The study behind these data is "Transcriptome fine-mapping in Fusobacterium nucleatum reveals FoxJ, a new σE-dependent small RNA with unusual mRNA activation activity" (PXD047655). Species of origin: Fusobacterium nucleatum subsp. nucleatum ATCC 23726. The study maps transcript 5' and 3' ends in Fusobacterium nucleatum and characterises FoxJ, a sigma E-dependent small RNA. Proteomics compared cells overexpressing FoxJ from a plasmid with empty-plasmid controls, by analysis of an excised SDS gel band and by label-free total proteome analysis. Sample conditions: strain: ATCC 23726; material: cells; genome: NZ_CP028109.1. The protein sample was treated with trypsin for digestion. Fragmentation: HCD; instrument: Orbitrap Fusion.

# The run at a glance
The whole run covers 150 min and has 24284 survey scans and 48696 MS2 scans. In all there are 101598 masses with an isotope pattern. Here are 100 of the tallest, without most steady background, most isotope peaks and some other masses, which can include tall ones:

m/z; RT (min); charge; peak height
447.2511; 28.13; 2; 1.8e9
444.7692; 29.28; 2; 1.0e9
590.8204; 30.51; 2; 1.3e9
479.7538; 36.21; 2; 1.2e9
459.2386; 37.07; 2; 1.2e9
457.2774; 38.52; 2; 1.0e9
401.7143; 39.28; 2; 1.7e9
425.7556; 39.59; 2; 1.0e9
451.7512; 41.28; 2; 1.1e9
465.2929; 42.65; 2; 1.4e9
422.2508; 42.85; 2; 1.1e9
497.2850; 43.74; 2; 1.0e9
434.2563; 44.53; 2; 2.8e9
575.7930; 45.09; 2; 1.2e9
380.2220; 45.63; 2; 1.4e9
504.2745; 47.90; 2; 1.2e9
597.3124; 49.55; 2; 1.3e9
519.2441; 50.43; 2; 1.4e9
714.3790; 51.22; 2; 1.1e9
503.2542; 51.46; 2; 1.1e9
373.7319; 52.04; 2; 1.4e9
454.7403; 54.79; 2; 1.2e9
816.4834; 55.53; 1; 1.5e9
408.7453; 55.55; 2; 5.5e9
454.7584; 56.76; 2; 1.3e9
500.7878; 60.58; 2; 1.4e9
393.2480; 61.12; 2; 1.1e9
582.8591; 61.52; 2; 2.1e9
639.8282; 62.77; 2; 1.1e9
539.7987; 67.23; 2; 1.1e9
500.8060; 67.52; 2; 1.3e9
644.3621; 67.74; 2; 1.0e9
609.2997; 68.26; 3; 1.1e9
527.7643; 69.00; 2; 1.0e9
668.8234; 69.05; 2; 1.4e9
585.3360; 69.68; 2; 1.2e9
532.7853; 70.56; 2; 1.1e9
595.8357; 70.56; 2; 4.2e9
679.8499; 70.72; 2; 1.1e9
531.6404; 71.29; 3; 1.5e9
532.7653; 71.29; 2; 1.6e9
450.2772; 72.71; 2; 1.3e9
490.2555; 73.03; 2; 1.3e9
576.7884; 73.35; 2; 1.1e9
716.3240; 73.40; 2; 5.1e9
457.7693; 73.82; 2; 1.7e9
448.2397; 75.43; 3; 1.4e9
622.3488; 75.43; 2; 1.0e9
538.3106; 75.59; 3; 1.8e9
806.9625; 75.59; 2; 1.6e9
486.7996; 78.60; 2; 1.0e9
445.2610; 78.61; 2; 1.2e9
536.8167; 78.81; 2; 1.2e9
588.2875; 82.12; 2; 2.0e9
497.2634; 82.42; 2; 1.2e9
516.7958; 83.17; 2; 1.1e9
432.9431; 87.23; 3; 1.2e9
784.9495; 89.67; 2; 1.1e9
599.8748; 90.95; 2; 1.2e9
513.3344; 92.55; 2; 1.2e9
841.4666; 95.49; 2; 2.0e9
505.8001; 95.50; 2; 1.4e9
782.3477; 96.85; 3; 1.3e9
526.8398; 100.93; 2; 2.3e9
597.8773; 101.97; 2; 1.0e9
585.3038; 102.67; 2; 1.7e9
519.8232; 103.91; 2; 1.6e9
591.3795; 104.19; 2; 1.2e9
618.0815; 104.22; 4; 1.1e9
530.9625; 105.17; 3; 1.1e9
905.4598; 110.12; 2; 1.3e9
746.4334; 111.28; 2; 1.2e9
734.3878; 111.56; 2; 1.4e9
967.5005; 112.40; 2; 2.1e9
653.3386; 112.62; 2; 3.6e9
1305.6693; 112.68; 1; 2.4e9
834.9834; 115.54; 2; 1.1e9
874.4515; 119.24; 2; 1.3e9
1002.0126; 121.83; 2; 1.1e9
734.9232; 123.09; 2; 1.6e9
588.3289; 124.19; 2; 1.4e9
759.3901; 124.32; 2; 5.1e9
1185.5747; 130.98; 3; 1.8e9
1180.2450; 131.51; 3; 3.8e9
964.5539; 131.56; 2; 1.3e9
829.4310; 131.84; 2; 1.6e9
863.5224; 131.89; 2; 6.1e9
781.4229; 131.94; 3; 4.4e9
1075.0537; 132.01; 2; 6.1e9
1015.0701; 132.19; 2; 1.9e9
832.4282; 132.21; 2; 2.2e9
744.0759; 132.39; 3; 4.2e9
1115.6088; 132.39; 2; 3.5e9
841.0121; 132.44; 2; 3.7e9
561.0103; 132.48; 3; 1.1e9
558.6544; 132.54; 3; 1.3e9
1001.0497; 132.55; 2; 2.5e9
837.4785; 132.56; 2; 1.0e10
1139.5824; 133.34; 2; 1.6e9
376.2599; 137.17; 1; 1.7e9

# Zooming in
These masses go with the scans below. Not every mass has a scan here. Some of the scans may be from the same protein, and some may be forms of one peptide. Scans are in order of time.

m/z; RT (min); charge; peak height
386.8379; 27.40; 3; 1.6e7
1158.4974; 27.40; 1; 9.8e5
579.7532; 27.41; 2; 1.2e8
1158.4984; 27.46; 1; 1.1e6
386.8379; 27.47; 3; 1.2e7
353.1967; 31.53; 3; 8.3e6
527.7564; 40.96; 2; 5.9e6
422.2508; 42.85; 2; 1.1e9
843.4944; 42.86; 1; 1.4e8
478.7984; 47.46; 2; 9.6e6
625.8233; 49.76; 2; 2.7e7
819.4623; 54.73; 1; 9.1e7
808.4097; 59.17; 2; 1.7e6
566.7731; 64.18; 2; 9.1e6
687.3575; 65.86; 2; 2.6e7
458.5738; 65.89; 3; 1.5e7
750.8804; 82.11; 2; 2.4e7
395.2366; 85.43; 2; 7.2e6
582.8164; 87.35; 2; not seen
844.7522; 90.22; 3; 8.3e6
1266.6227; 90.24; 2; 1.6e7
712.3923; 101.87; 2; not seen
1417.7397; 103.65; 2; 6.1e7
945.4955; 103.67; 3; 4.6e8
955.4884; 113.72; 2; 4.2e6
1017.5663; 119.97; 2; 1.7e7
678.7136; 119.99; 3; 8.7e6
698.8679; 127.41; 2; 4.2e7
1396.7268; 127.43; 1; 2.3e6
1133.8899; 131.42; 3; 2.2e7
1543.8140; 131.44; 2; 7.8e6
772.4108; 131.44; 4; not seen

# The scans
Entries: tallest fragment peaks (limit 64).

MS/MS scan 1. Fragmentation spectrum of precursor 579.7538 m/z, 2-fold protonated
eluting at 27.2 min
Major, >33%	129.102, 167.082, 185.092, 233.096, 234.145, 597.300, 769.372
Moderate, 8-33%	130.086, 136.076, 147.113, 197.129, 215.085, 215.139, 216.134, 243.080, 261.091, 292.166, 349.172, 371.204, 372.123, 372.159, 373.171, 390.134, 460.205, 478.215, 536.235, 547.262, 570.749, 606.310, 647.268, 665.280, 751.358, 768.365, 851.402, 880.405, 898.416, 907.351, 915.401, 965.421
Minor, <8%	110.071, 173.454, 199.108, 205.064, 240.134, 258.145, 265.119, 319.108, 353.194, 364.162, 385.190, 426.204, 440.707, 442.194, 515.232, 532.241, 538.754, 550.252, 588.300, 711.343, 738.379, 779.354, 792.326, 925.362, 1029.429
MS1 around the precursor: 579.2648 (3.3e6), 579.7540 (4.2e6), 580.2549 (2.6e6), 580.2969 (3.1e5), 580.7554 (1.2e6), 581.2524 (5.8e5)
Top hit: EMEYKEDSK [0.99]
Protein: Electron transfer flavoprotein domain protein (etfB, D5RDU8)
Assignments:
- y1-H2O, 129.102
- y1-NH3, 130.086
- immonium Y, 136.076
- y1, 147.113
- y2-H2O, 216.134
- a2, 233.096
- y2, 234.145
- internal KE-H2O, 240.134
- b2-H2O, 243.080
- internal KE, 258.145
- b2, 261.091
- internal YK, 292.166
- y3, 349.172
- b3-H2O, 372.123
- internal KED, 373.171
- y6^2, 385.190
- b3, 390.134
- y7-H2O^2, 440.707
- y4-H2O, 460.205
- y4, 478.215
- y8^2, 515.232
- internal YKED, 536.235
- internal EYKE, 550.252
- precursor-H2O^2, 570.749
- y5-H2O, 588.300
- y5, 606.310
- y6-H2O, 751.358
- y6, 769.372
- b6-H2O, 792.326
- y7-H2O, 880.405
- y7, 898.416
- b7-H2O, 907.351
- b7, 925.362

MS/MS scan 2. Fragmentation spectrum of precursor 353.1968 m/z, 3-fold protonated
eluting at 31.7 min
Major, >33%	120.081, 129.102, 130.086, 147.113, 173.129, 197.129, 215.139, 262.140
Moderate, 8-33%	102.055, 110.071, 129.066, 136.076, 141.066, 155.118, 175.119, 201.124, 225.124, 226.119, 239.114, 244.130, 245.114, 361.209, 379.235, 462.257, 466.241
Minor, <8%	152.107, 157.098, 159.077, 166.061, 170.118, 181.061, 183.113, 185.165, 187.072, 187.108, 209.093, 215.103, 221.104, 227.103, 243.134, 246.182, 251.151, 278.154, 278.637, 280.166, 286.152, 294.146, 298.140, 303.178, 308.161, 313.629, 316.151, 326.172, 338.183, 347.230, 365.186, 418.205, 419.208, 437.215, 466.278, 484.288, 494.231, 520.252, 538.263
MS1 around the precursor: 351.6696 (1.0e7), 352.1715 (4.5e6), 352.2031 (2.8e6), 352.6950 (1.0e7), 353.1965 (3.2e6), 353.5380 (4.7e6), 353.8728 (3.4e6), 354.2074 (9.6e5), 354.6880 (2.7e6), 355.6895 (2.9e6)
Top hit: no reliable match

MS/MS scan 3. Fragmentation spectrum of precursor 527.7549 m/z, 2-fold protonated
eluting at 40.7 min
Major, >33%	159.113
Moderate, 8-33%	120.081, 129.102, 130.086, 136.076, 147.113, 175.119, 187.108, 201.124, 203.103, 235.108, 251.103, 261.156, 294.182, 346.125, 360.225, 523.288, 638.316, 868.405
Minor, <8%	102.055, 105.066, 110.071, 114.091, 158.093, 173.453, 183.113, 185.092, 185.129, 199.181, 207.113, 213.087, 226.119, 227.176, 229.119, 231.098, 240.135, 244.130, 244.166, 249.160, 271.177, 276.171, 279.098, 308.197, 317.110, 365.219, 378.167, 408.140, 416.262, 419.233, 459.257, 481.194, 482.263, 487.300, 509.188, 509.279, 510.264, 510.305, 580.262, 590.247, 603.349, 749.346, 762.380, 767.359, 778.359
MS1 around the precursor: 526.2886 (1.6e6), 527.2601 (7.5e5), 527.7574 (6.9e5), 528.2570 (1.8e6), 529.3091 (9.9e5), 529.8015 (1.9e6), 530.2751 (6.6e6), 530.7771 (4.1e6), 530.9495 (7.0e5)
Top hit: SVTEDYVNK [0.99]
Protein: Antibiotic biosynthesis monooxygenase (HMPREF0397_0842, D5RCA7)
Assignments:
- immonium E, 102.055
- y1-H2O, 129.102
- y1-NH3, 130.086
- immonium Y, 136.076
- y1, 147.113
- a2, 159.113
- internal VT-H2O, 183.113
- b2, 187.108
- internal VT, 201.124
- internal TE-CO, 203.103
- internal TE-H2O, 213.087
- internal TE, 231.098
- y2-NH3, 244.130
- internal DY-CO, 251.103
- y2, 261.156
- internal DY, 279.098
- internal TED, 346.125
- y3, 360.225
- internal DYV, 378.167
- internal EDY, 408.140
- internal TEDY, 509.188
- y4, 523.288
- y5, 638.316
- y6-H2O, 749.346
- y6, 767.359
- y7, 868.405

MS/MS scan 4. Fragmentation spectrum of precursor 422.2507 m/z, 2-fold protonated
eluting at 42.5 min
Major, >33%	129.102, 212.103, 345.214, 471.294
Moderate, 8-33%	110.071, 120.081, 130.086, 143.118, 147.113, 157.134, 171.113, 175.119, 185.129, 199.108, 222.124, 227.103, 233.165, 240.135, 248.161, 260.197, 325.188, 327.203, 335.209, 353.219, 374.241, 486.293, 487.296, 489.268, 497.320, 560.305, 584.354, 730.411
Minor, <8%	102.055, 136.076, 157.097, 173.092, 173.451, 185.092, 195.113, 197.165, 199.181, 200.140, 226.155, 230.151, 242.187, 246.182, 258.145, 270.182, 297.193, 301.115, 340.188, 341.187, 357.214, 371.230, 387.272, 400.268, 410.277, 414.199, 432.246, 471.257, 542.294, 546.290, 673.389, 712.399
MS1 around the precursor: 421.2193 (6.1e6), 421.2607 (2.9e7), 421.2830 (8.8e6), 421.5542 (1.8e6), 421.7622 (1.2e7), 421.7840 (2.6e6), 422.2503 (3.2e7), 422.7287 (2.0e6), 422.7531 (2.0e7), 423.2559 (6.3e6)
Top hit: IGLAGSPTK [0.99]
Protein: Electron transfer flavoprotein domain protein (etfB, D5RDU8)
Assignments:
- y1-H2O, 129.102
- y1-NH3, 130.086
- a2, 143.118
- y1, 147.113
- b2, 171.113
- y2-H2O, 230.151
- y2, 248.161
- y3-H2O, 327.203
- y3, 345.214
- y4, 432.246
- y5-H2O, 471.257
- y5, 489.268
- y6-H2O, 542.294
- y6, 560.305
- y7, 673.389
- y8-H2O, 712.399
- y8, 730.411

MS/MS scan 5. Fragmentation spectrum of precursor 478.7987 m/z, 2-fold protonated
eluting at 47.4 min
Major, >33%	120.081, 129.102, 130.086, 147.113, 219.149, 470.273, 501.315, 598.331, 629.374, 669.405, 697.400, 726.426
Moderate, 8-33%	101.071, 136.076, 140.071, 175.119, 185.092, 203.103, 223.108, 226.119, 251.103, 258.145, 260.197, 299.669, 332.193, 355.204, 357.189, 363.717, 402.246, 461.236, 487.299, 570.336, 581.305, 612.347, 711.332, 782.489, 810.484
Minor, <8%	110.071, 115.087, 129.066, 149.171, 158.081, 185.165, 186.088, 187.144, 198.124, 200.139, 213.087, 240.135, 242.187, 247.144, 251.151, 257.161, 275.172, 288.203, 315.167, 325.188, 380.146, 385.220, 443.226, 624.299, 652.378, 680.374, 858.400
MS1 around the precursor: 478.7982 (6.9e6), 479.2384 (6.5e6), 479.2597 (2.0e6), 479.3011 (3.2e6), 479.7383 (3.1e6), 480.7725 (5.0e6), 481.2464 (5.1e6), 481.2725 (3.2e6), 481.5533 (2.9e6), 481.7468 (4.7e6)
Top hit: RAELQVLK [0.99]
Protein: Antibiotic biosynthesis monooxygenase (HMPREF0397_0842, D5RCA7)
Assignments:
- immonium Q, 101.071
- y1-H2O, 129.102
- y1-NH3, 130.086
- y1, 147.113
- y2-H2O, 242.187
- y2, 260.197
- b5^2, 299.669
- b3, 357.189
- b4, 470.273
- a5, 570.336
- b5-NH3, 581.305
- b5, 598.331
- a6, 669.405
- b6-NH3, 680.374
- b6, 697.400
- a7, 782.489
- b7, 810.484
Probable co-eluting peptide: VFSYEGQK, 2+, precursor 479.24. Ions: b2 247.144, y2 275.172, y3 332.193, y4 461.236, y5 624.299, y6 711.332, y7 858.400

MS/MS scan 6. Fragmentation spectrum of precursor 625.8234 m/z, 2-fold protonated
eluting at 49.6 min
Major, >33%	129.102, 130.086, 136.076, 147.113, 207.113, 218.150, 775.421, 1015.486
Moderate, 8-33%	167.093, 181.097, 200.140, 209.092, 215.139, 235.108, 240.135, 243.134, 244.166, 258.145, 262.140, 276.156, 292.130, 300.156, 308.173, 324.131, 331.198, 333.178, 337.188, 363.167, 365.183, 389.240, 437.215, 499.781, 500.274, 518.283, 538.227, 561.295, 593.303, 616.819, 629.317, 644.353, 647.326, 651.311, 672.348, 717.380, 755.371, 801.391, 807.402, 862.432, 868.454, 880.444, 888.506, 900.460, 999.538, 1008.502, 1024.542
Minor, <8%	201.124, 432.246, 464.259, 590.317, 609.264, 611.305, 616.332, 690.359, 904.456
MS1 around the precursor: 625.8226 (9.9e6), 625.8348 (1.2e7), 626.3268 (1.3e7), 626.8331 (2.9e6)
Top hit: EPGVLH[Carbamidomethyl]EVDAK [0.90]
Protein: Electron transfer flavoprotein domain protein (etfB, D5RDU8)
Assignments:
- y1-H2O, 129.102
- y1-NH3, 130.086
- y1, 147.113
- y2-H2O, 200.140
- y2-NH3, 201.124
- b2-H2O, 209.092
- y2, 218.150
- y3, 333.178
- b4-H2O, 365.183
- y4, 432.246
- internal LH[Carbamidomethyl]E, 437.215
- internal H[Carbamidomethyl]EVD, 538.227
- y5, 561.295
- precursor-H2O^2, 616.819
- b6-H2O, 672.348
- b6, 690.359
- y6, 755.371
- b7-H2O, 801.391
- y7, 868.454
- b8-H2O, 900.460
- b9-H2O, 1015.486
- y9, 1024.542

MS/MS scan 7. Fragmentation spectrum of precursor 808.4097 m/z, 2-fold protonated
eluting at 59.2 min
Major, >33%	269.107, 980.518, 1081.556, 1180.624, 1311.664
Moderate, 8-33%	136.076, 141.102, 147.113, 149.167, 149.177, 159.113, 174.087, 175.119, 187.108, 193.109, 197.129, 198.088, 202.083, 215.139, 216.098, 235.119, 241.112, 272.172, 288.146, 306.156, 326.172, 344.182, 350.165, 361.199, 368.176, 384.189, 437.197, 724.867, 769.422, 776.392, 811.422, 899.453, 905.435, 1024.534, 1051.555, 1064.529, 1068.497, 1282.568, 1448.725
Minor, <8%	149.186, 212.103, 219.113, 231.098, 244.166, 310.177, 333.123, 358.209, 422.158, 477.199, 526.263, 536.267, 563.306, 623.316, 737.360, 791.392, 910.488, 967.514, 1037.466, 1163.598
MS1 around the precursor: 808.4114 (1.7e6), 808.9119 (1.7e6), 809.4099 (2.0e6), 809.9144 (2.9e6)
Top hit: SVNTYAPNPSNINPK [0.90]
Protein: SH3b domain-containing protein (HMPREF0397_0745, D5RC10)
Assignments:
- immonium Y, 136.076
- y1, 147.113
- a2, 159.113
- b2, 187.108
- y2, 244.166
- y3, 358.209
- b4-H2O, 384.189
- y7, 769.422
- y9, 980.518
- y10, 1051.555

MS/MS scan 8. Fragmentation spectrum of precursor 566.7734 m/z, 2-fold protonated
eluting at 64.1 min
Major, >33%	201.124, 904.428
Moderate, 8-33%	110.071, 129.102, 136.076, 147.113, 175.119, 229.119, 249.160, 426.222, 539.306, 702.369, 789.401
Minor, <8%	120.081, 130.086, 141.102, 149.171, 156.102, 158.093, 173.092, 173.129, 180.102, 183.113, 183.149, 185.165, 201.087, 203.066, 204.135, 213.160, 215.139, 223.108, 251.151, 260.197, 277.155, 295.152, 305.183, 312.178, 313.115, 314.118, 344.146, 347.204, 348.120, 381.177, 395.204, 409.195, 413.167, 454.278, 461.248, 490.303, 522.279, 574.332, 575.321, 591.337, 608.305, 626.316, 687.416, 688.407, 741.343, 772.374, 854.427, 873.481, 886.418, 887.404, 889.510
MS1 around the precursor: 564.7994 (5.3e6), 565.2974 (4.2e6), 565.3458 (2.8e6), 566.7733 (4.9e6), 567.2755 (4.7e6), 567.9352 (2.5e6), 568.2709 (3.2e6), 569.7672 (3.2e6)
Top hit: DIDSYLNHR [0.99]
Protein: Antibiotic biosynthesis monooxygenase (HMPREF0397_0842, D5RCA7)
Assignments:
- immonium H, 110.071
- immonium Y, 136.076
- y1-NH3, 158.093
- y1, 175.119
- a2, 201.124
- internal DS, 203.066
- b2, 229.119
- internal YL-CO, 249.160
- internal YL, 277.155
- y2-NH3, 295.152
- y2, 312.178
- b3, 344.146
- y6^2, 395.204
- y3-NH3, 409.195
- b4-H2O, 413.167
- y3, 426.222
- y4-NH3, 522.279
- y4, 539.306
- y5, 702.369
- y6-NH3, 772.374
- y6, 789.401
- y7-H2O, 886.418
- y7-NH3, 887.404
- y7, 904.428

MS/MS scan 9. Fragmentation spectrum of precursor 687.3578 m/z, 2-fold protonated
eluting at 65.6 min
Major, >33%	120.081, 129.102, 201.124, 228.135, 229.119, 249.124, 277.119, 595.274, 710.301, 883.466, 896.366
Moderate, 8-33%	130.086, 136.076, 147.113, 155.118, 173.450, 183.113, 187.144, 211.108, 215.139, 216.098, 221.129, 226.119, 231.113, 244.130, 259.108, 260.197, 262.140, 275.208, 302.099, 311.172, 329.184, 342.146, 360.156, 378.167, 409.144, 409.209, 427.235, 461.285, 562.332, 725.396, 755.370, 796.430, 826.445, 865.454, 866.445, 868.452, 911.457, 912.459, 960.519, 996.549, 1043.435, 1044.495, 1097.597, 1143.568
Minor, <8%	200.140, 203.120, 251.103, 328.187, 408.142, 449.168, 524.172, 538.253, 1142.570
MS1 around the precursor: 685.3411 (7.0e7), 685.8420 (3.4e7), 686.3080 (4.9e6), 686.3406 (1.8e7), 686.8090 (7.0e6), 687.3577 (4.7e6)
Top hit: EFTLGTYTGTRK [0.99]
Protein: SH3b domain-containing protein (HMPREF0397_0745, D5RC10)
Assignments:
- immonium F, 120.081
- y1-H2O, 129.102
- y1-NH3, 130.086
- immonium Y, 136.076
- y1, 147.113
- a2, 249.124
- b2-H2O, 259.108
- b2, 277.119
- b3-H2O, 360.156
- b3, 378.167
- y4, 461.285
- y5, 562.332
- y6, 725.396
- y7, 826.445
- y8-H2O, 865.454
- y8-NH3, 866.445
- y8, 883.466
- y9, 996.549
- y10, 1097.597

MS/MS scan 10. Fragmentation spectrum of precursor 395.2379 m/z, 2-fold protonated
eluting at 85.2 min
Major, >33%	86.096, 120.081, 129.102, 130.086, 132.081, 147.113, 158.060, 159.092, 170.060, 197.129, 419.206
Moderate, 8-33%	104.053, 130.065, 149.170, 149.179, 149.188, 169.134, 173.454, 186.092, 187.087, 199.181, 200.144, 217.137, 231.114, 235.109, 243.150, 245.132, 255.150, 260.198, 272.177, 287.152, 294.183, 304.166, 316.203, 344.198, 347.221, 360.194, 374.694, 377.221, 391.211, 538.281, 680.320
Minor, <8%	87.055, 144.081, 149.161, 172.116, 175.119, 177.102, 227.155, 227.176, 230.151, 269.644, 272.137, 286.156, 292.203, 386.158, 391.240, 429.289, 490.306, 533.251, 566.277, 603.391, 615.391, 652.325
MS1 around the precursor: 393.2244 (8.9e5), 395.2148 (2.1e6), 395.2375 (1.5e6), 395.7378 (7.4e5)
Top hit: unknown

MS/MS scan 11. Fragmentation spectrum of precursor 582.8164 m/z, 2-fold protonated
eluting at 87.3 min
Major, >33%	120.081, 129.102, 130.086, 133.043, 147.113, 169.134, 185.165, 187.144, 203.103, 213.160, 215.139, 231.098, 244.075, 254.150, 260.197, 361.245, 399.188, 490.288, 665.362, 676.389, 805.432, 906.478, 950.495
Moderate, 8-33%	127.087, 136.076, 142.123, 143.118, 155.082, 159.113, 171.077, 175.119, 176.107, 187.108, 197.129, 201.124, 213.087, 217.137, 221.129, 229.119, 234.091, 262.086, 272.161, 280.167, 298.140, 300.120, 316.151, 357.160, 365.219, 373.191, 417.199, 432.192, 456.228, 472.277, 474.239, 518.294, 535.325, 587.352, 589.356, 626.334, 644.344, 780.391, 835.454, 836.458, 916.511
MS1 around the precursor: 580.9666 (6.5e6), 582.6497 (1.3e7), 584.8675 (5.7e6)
Top hit: LTGLDFGNLSK [0.98]
Protein: Serine protease (HMPREF0397_1737, D5REV2)
Assignments:
- immonium F, 120.081
- y1-H2O, 129.102
- y1-NH3, 130.086
- y1, 147.113
- a2, 187.144
- b2-H2O, 197.129
- b2, 215.139
- b3-H2O, 254.150
- b3, 272.161
- y5, 518.294
- y6, 665.362
- y7, 780.391
- y9, 950.495
Probable co-eluting peptide: IVC[Carbamidomethyl]TIGPVTESVETLK, 3+, precursor 582.65. Ions: b2 213.160, y2 260.197, y3 361.245, b3 373.191, b4 474.239, y4 490.288, y5 589.356, b6 644.344, y6 676.389, y7 805.432, y8 906.478

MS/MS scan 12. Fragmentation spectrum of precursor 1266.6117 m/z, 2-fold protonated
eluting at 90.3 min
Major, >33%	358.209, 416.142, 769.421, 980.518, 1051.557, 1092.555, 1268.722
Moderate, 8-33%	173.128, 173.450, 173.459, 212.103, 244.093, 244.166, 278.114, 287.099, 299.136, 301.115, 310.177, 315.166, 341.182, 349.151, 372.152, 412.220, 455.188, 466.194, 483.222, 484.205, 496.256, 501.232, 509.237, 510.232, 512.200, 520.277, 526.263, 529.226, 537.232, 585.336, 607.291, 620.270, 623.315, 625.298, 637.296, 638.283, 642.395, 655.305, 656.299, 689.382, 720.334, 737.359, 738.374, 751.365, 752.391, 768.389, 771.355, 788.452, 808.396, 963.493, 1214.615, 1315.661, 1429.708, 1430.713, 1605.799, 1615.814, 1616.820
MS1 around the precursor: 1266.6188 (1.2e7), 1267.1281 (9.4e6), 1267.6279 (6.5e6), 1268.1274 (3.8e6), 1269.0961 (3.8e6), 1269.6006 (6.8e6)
Relative to scan 7, this peptide measures about 916.40 Da heavier. Shared peaks include that scan's y2, y3, y7, y9 and y10.
Top hit: SLNEGATLMSVNTYAPNPSNINPK [0.90]
Protein: SH3b domain-containing protein (HMPREF0397_0745, D5RC10)
Assignments:
- a2, 173.128
- y2, 244.166
- internal NPS, 299.136
- internal NEG, 301.115
- b3, 315.166
- y3-NH3, 341.182
- y3, 358.209
- internal NEGA, 372.152
- internal PSNI, 412.220
- b5-H2O, 483.222
- b5-NH3, 484.205
- b5, 501.232
- internal PNPSN, 510.232
- internal PSNIN, 526.263
- y5, 585.336
- internal PNPSNI, 623.315
- b7-H2O, 655.305
- y7-NH3, 752.391
- b8-H2O, 768.389
- y7, 769.421
- y9-NH3, 963.493
- y9, 980.518
- y10, 1051.557
- y11, 1214.615
- y12, 1315.661
- y13, 1429.708
- y13 13C, 1430.713
- y15, 1615.814
- y15 13C, 1616.820

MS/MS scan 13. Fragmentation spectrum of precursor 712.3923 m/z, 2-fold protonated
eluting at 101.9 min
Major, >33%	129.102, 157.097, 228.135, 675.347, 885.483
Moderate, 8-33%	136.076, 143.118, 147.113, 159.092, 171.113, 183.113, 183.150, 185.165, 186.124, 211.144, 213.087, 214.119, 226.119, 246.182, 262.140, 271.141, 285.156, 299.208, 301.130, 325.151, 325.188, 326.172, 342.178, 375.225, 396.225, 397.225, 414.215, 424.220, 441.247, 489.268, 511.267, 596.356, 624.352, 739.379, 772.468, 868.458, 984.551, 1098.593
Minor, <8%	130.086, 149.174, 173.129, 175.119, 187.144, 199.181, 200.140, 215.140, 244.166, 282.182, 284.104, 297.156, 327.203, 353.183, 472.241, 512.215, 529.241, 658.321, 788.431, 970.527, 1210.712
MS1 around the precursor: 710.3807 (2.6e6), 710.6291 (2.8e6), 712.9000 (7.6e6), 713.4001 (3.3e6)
Top hit: LNPQTFFITDVK as its M+1 isotope [0.60]
Protein: Serine protease (HMPREF0397_1737, D5REV2), if the peptide is right
Assignments:
- y1-H2O, 129.102
- y1-NH3, 130.086
- y1, 147.113
- a2, 200.140
- b2, 228.135
- y2, 246.182
- b3, 325.188
- y8, 970.527
- y9, 1098.593

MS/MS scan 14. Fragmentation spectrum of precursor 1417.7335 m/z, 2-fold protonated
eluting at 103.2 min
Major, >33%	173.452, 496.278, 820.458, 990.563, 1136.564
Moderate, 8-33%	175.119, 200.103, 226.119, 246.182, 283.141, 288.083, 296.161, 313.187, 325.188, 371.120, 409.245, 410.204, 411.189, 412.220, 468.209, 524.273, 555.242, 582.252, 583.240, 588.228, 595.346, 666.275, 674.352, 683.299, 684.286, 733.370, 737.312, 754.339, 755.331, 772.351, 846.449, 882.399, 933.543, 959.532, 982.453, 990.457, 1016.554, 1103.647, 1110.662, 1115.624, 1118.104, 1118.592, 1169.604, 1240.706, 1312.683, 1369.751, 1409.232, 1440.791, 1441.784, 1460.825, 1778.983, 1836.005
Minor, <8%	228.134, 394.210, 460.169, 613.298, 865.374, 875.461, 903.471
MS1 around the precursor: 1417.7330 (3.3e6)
Top hit: QAIDGDTAQVGPQIAEHLGLPQVSYVK [0.99]
Protein: Electron transfer flavoprotein domain protein (etfB, D5RDU8)
Assignments:
- b2, 200.103
- internal PQ, 226.119
- internal QV, 228.134
- y2, 246.182
- internal GPQ, 283.141
- internal DGD, 288.083
- b3-NH3, 296.161
- b3, 313.187
- internal PQV, 325.188
- y3, 409.245
- b4-H2O, 410.204
- b4-NH3, 411.189
- internal PQVS, 412.220
- b5-NH3, 468.209
- y4, 496.278
- b6-H2O, 582.252
- b6-NH3, 583.240
- y5, 595.346
- internal PQVSYV, 674.352
- b7-H2O, 683.299
- b7-NH3, 684.286
- b8-H2O, 754.339
- b8, 772.351
- y7, 820.458
- b9-H2O, 882.399
- y8, 933.543
- y18-NH3^2, 959.532
- b10-NH3, 982.453
- y9, 990.563
- y10, 1103.647
- y21^2, 1118.104
- y11, 1240.706
- y12, 1369.751
- precursor-NH3^2, 1409.232
- y13, 1440.791
- y13 13C, 1441.784
- y16, 1778.983
- y17, 1836.005

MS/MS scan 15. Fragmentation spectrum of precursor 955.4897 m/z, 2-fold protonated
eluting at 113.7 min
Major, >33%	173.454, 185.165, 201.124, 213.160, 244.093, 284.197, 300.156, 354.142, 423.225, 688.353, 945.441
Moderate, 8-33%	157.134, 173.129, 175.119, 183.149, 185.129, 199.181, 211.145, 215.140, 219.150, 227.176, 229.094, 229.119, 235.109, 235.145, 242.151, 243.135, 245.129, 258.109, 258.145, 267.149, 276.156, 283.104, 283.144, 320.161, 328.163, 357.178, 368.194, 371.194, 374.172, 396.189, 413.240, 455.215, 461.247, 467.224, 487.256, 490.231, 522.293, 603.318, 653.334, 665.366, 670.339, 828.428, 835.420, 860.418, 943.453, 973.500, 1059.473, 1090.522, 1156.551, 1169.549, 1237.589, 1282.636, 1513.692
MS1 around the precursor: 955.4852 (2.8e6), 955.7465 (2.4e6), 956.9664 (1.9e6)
Top hit: VIAIDIENQNFMVFEK [0.99]
Protein: SH3b domain-containing protein (HMPREF0397_0745, D5RC10)
Assignments:
- a2, 185.165
- b2, 213.160
- y2-H2O, 258.145
- y2, 276.156
- b3, 284.197
- internal AID, 300.156
- internal IEN, 357.178
- internal IAID, 413.240
- y3, 423.225
- y4, 522.293
- y5, 653.334
- y9, 1156.551
- y12, 1513.692

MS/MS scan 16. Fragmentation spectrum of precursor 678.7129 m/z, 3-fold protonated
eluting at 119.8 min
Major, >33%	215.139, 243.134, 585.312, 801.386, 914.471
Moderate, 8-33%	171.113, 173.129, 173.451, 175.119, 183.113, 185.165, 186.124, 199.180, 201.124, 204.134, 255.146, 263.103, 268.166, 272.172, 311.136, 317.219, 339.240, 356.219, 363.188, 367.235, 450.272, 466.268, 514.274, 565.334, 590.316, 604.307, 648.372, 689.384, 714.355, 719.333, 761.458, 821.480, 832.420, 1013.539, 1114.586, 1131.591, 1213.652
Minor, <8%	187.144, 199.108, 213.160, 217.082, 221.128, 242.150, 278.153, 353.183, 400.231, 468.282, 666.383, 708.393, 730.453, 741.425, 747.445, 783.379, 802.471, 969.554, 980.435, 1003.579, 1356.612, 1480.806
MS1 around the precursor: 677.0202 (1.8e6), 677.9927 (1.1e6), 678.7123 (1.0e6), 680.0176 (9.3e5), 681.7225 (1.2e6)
Top hit: LELPTPGLVTVLSEANQPR [0.99]
Protein: Electron transfer flavoprotein domain protein (etfB, D5RDU8)
Assignments:
- internal GL, 171.113
- internal VT-CO, 173.129
- y1, 175.119
- internal VT-H2O, 183.113
- internal LV-CO, 185.165
- internal PT, 199.108
- internal VT, 201.124
- internal LV, 213.160
- a2, 215.139
- internal SE, 217.082
- b2, 243.134
- y2-NH3, 255.146
- internal PGL, 268.166
- y2, 272.172
- internal PTPG, 353.183
- b3, 356.219
- internal PGLV, 367.235
- y3, 400.231
- internal PTPGL, 466.268
- internal PGLVT, 468.282
- y4, 514.274
- internal PTPGLV, 565.334
- y5, 585.312
- b7, 708.393
- y6, 714.355
- y7-H2O, 783.379
- y7, 801.386
- b8, 821.480
- y8, 914.471
- b10-H2O, 1003.579
- y9, 1013.539
- y10, 1114.586
- y11, 1213.652
- y14, 1480.806

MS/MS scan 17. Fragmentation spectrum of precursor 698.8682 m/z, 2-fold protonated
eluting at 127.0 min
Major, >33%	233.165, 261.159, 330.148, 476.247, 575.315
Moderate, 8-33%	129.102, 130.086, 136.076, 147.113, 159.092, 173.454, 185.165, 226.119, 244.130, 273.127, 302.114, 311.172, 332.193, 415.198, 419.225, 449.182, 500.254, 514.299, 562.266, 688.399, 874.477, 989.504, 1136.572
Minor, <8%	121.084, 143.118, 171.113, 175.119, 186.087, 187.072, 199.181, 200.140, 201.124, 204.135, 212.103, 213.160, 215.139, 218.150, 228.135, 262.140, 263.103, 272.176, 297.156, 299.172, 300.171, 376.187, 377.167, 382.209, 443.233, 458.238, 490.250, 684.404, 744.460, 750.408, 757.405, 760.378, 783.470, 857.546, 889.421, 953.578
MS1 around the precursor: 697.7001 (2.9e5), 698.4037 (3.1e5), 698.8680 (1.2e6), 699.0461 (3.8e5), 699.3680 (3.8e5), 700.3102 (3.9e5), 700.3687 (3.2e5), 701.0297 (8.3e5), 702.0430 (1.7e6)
Top hit: FLFDWLVGSANK [0.99]
Protein: SH3b domain-containing protein (HMPREF0397_0745, D5RC10)
Assignments:
- y1-H2O, 129.102
- y1-NH3, 130.086
- y1, 147.113
- immonium W, 159.092
- internal LV-CO, 185.165
- internal AN, 186.087
- internal LV, 213.160
- a2, 233.165
- y2-NH3, 244.130
- b2, 261.159
- internal FD, 263.103
- internal WL-CO, 272.176
- internal WL, 300.171
- internal DW, 302.114
- y3, 332.193
- internal LFD, 376.187
- internal DWL, 415.198
- y4, 419.225
- internal FDW, 449.182
- y5-H2O, 458.238
- y5, 476.247
- internal LFDW, 562.266
- y6, 575.315
- y7, 688.399
- y8, 874.477
- y9, 989.504
- b10, 1136.572

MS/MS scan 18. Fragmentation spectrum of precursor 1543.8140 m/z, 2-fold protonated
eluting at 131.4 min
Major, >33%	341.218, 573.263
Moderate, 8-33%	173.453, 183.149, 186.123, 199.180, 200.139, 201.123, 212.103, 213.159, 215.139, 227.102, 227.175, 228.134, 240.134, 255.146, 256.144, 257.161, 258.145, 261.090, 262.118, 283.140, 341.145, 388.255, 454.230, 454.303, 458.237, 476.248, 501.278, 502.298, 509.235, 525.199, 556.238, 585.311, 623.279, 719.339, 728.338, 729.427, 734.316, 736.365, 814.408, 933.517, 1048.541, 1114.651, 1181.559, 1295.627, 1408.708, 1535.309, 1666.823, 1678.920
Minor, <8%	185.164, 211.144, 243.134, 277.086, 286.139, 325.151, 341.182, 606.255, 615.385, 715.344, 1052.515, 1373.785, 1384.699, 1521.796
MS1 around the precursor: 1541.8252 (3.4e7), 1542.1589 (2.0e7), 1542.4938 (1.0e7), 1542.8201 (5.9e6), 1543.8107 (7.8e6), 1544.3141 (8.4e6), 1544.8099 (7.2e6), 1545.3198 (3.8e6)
Compared with scan 16, this peptide measures about 1052.50 Da heavier. Shared peaks include scan 16's y5. Moved by the same mass: that scan's b2 to 1295.627 (b11 here), b3 to 1408.708 (b12 here).
Top hit: RATEDGYFLLELPTPGLVTVLSEANQPR [0.60]
Protein: Electron transfer flavoprotein domain protein (etfB, D5RDU8), if the peptide is right
Assignments:
- y2-NH3, 255.146
- b4, 458.237
- b5-NH3, 556.238
- b5, 573.263
- y5, 585.311
- b11, 1295.627
- b12, 1408.708
- precursor-NH3^2, 1535.309
- y16, 1678.920

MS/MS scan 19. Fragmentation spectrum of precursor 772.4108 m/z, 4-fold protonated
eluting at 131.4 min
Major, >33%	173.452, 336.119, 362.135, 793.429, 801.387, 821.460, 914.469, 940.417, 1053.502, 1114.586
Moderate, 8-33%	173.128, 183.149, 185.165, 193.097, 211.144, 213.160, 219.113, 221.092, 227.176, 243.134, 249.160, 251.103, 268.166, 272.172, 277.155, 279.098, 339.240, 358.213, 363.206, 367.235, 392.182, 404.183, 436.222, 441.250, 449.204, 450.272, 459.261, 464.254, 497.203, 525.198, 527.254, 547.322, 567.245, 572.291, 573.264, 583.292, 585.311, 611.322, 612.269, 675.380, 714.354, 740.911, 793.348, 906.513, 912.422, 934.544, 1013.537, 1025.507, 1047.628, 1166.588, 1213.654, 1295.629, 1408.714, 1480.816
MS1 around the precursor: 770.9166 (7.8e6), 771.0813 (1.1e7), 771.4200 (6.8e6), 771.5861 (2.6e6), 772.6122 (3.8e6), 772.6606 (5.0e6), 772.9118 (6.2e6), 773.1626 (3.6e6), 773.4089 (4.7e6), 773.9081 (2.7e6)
Relative to scan 16, this peptide measures about 1052.50 Da heavier. The peaks in common include that scan's y5, y6, y7, y8, y9, y10, y11 and y14. Shifted by that mass: that scan's b2 to 1295.629 (b11 here), b3 to 1408.714 (b12 here).
Top hit: RATEDGYFLLELPTPGLVTVLSEANQPR [0.99]
Protein: Electron transfer flavoprotein domain protein (etfB, D5RDU8)
Assignments:
- internal PGL, 268.166
- y2, 272.172
- internal DGY, 336.119
- internal PGLV, 367.235
- b9^2, 527.254
- b5, 573.264
- y5, 585.311
- b6-H2O, 612.269
- y6, 714.354
- y14^2, 740.911
- b7, 793.348
- y7, 801.387
- a8, 912.422
- y8, 914.469
- b8, 940.417
- y9, 1013.537
- a9, 1025.507
- b9, 1053.502
- y10, 1114.586
- b10, 1166.588
- y11, 1213.654
- b11, 1295.629
- b12, 1408.714
- y14, 1480.816

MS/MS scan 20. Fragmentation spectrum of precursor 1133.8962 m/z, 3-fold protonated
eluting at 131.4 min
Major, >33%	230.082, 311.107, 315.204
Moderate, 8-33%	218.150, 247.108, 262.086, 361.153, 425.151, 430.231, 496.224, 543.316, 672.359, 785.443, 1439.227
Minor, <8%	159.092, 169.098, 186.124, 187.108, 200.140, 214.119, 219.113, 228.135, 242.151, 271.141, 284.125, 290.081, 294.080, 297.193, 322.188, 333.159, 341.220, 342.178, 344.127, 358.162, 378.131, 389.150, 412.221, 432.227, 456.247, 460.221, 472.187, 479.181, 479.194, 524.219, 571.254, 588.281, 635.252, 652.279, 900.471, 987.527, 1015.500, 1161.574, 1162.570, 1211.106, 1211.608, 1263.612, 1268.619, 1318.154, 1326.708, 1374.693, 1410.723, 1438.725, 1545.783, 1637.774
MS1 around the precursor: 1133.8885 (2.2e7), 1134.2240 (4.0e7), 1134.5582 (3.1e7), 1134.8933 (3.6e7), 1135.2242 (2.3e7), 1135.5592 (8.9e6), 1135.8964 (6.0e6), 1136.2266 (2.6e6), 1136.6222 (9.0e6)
Top hit: YM[Oxidation]NVGAIVDVFERPIETWTFDDIEIDPAK [0.90]
Protein: Electron transfer flavoprotein domain protein (etfB, D5RDU8)
Assignments:
- immonium W, 159.092
- internal PA, 169.098
- internal NV-CO, 186.124
- y2-H2O, 200.140
- internal NV, 214.119
- y2, 218.150
- internal VGA, 228.135
- internal GAI, 242.151
- b2-CH4SO, 247.108
- internal M[Oxidation]N, 262.086
- internal NVG, 271.141
- internal DPA, 284.125
- y3-H2O, 297.193
- b2, 311.107
- y3, 315.204
- internal VGAI, 341.220
- internal NVGA, 342.178
- internal DIE, 358.162
- b3-CH4SO, 361.153
- internal FDD, 378.131
- y4-H2O, 412.221
- b3, 425.151
- y4, 430.231
- b4-CH4SO, 460.221
- internal TFDD, 479.181
- a4, 496.224
- b4, 524.219
- y5, 543.316
- b6-CH4SO, 588.281
- b6-NH3, 635.252
- b6, 652.279
- y6, 672.359
- y7, 785.443
- y8, 900.471
- y9, 1015.500
- y19^2, 1161.574
- y10, 1162.570
- y20^2, 1211.106
- y20^2 13C, 1211.608
- y11, 1263.612
- y21^2, 1268.619
- y22^2, 1318.154
- y23^2, 1374.693
- y25^2, 1438.725
- y25^2 13C, 1439.227

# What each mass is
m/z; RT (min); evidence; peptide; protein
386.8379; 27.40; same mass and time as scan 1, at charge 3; EMEYKEDSK; etfB
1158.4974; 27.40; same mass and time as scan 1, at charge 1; EMEYKEDSK; etfB
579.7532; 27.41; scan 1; EMEYKEDSK; etfB
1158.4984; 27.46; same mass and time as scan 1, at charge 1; EMEYKEDSK; etfB
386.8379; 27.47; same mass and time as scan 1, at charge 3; EMEYKEDSK; etfB
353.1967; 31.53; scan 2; unlabelled; -
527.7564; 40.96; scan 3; SVTEDYVNK; Antibiotic biosynthesis monooxygenase (D5RCA7)
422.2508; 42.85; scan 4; IGLAGSPTK; etfB
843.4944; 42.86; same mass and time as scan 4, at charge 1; IGLAGSPTK; etfB
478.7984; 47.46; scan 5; RAELQVLK; Antibiotic biosynthesis monooxygenase (D5RCA7)
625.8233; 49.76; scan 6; EPGVLH[Carbamidomethyl]EVDAK; etfB
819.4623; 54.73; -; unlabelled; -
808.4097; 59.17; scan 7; SVNTYAPNPSNINPK; SH3b domain-containing protein (D5RC10)
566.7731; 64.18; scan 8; DIDSYLNHR; Antibiotic biosynthesis monooxygenase (D5RCA7)
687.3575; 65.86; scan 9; EFTLGTYTGTRK; SH3b domain-containing protein (D5RC10)
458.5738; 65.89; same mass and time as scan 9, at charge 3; EFTLGTYTGTRK; SH3b domain-containing protein (D5RC10)
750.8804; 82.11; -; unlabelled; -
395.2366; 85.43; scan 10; unlabelled; -
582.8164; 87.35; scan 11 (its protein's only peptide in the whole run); LTGLDFGNLSK; Serine protease (D5REV2) (rests on one peptide)
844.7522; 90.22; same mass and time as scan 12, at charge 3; SLNEGATLMSVNTYAPNPSNINPK; SH3b domain-containing protein (D5RC10)
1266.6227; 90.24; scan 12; SLNEGATLMSVNTYAPNPSNINPK; SH3b domain-containing protein (D5RC10)
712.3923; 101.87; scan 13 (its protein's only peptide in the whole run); LNPQTFFITDVK as its M+1 isotope (uncertain); Serine protease (D5REV2), if the peptide is right (rests on one peptide)
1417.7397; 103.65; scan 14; QAIDGDTAQVGPQIAEHLGLPQVSYVK; etfB
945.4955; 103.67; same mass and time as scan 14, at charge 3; QAIDGDTAQVGPQIAEHLGLPQVSYVK; etfB
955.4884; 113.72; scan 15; VIAIDIENQNFMVFEK; SH3b domain-containing protein (D5RC10)
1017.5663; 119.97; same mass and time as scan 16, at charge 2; LELPTPGLVTVLSEANQPR; etfB
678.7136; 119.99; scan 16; LELPTPGLVTVLSEANQPR; etfB
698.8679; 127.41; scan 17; FLFDWLVGSANK; SH3b domain-containing protein (D5RC10)
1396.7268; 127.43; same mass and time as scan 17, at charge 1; FLFDWLVGSANK; SH3b domain-containing protein (D5RC10)
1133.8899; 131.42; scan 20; YM[Oxidation]NVGAIVDVFERPIETWTFDDIEIDPAK; etfB
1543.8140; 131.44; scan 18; RATEDGYFLLELPTPGLVTVLSEANQPR (uncertain); etfB, if the peptide is right
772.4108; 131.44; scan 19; RATEDGYFLLELPTPGLVTVLSEANQPR; etfB

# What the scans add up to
- Scans 1, 4, 6, 14, 16, 19 and 20: 7 peptides of Electron transfer flavoprotein domain protein (etfB, D5RDU8). These scans cover residues 119-154, 160-225 and 236-246 of its 262 residues. Scan 18 may belong here too.
- Scans 3, 5 and 8: 3 peptides of Antibiotic biosynthesis monooxygenase (HMPREF0397_0842, D5RCA7). These scans cover residues 40-48, 185-193 and 214-221 of its 234 residues.
- Scans 7, 9, 12, 15 and 17: 5 peptides of SH3b domain-containing protein (HMPREF0397_0745, D5RC10). These scans cover residues 153-176, 249-264, 351-362 and 373-384 of its 400 residues.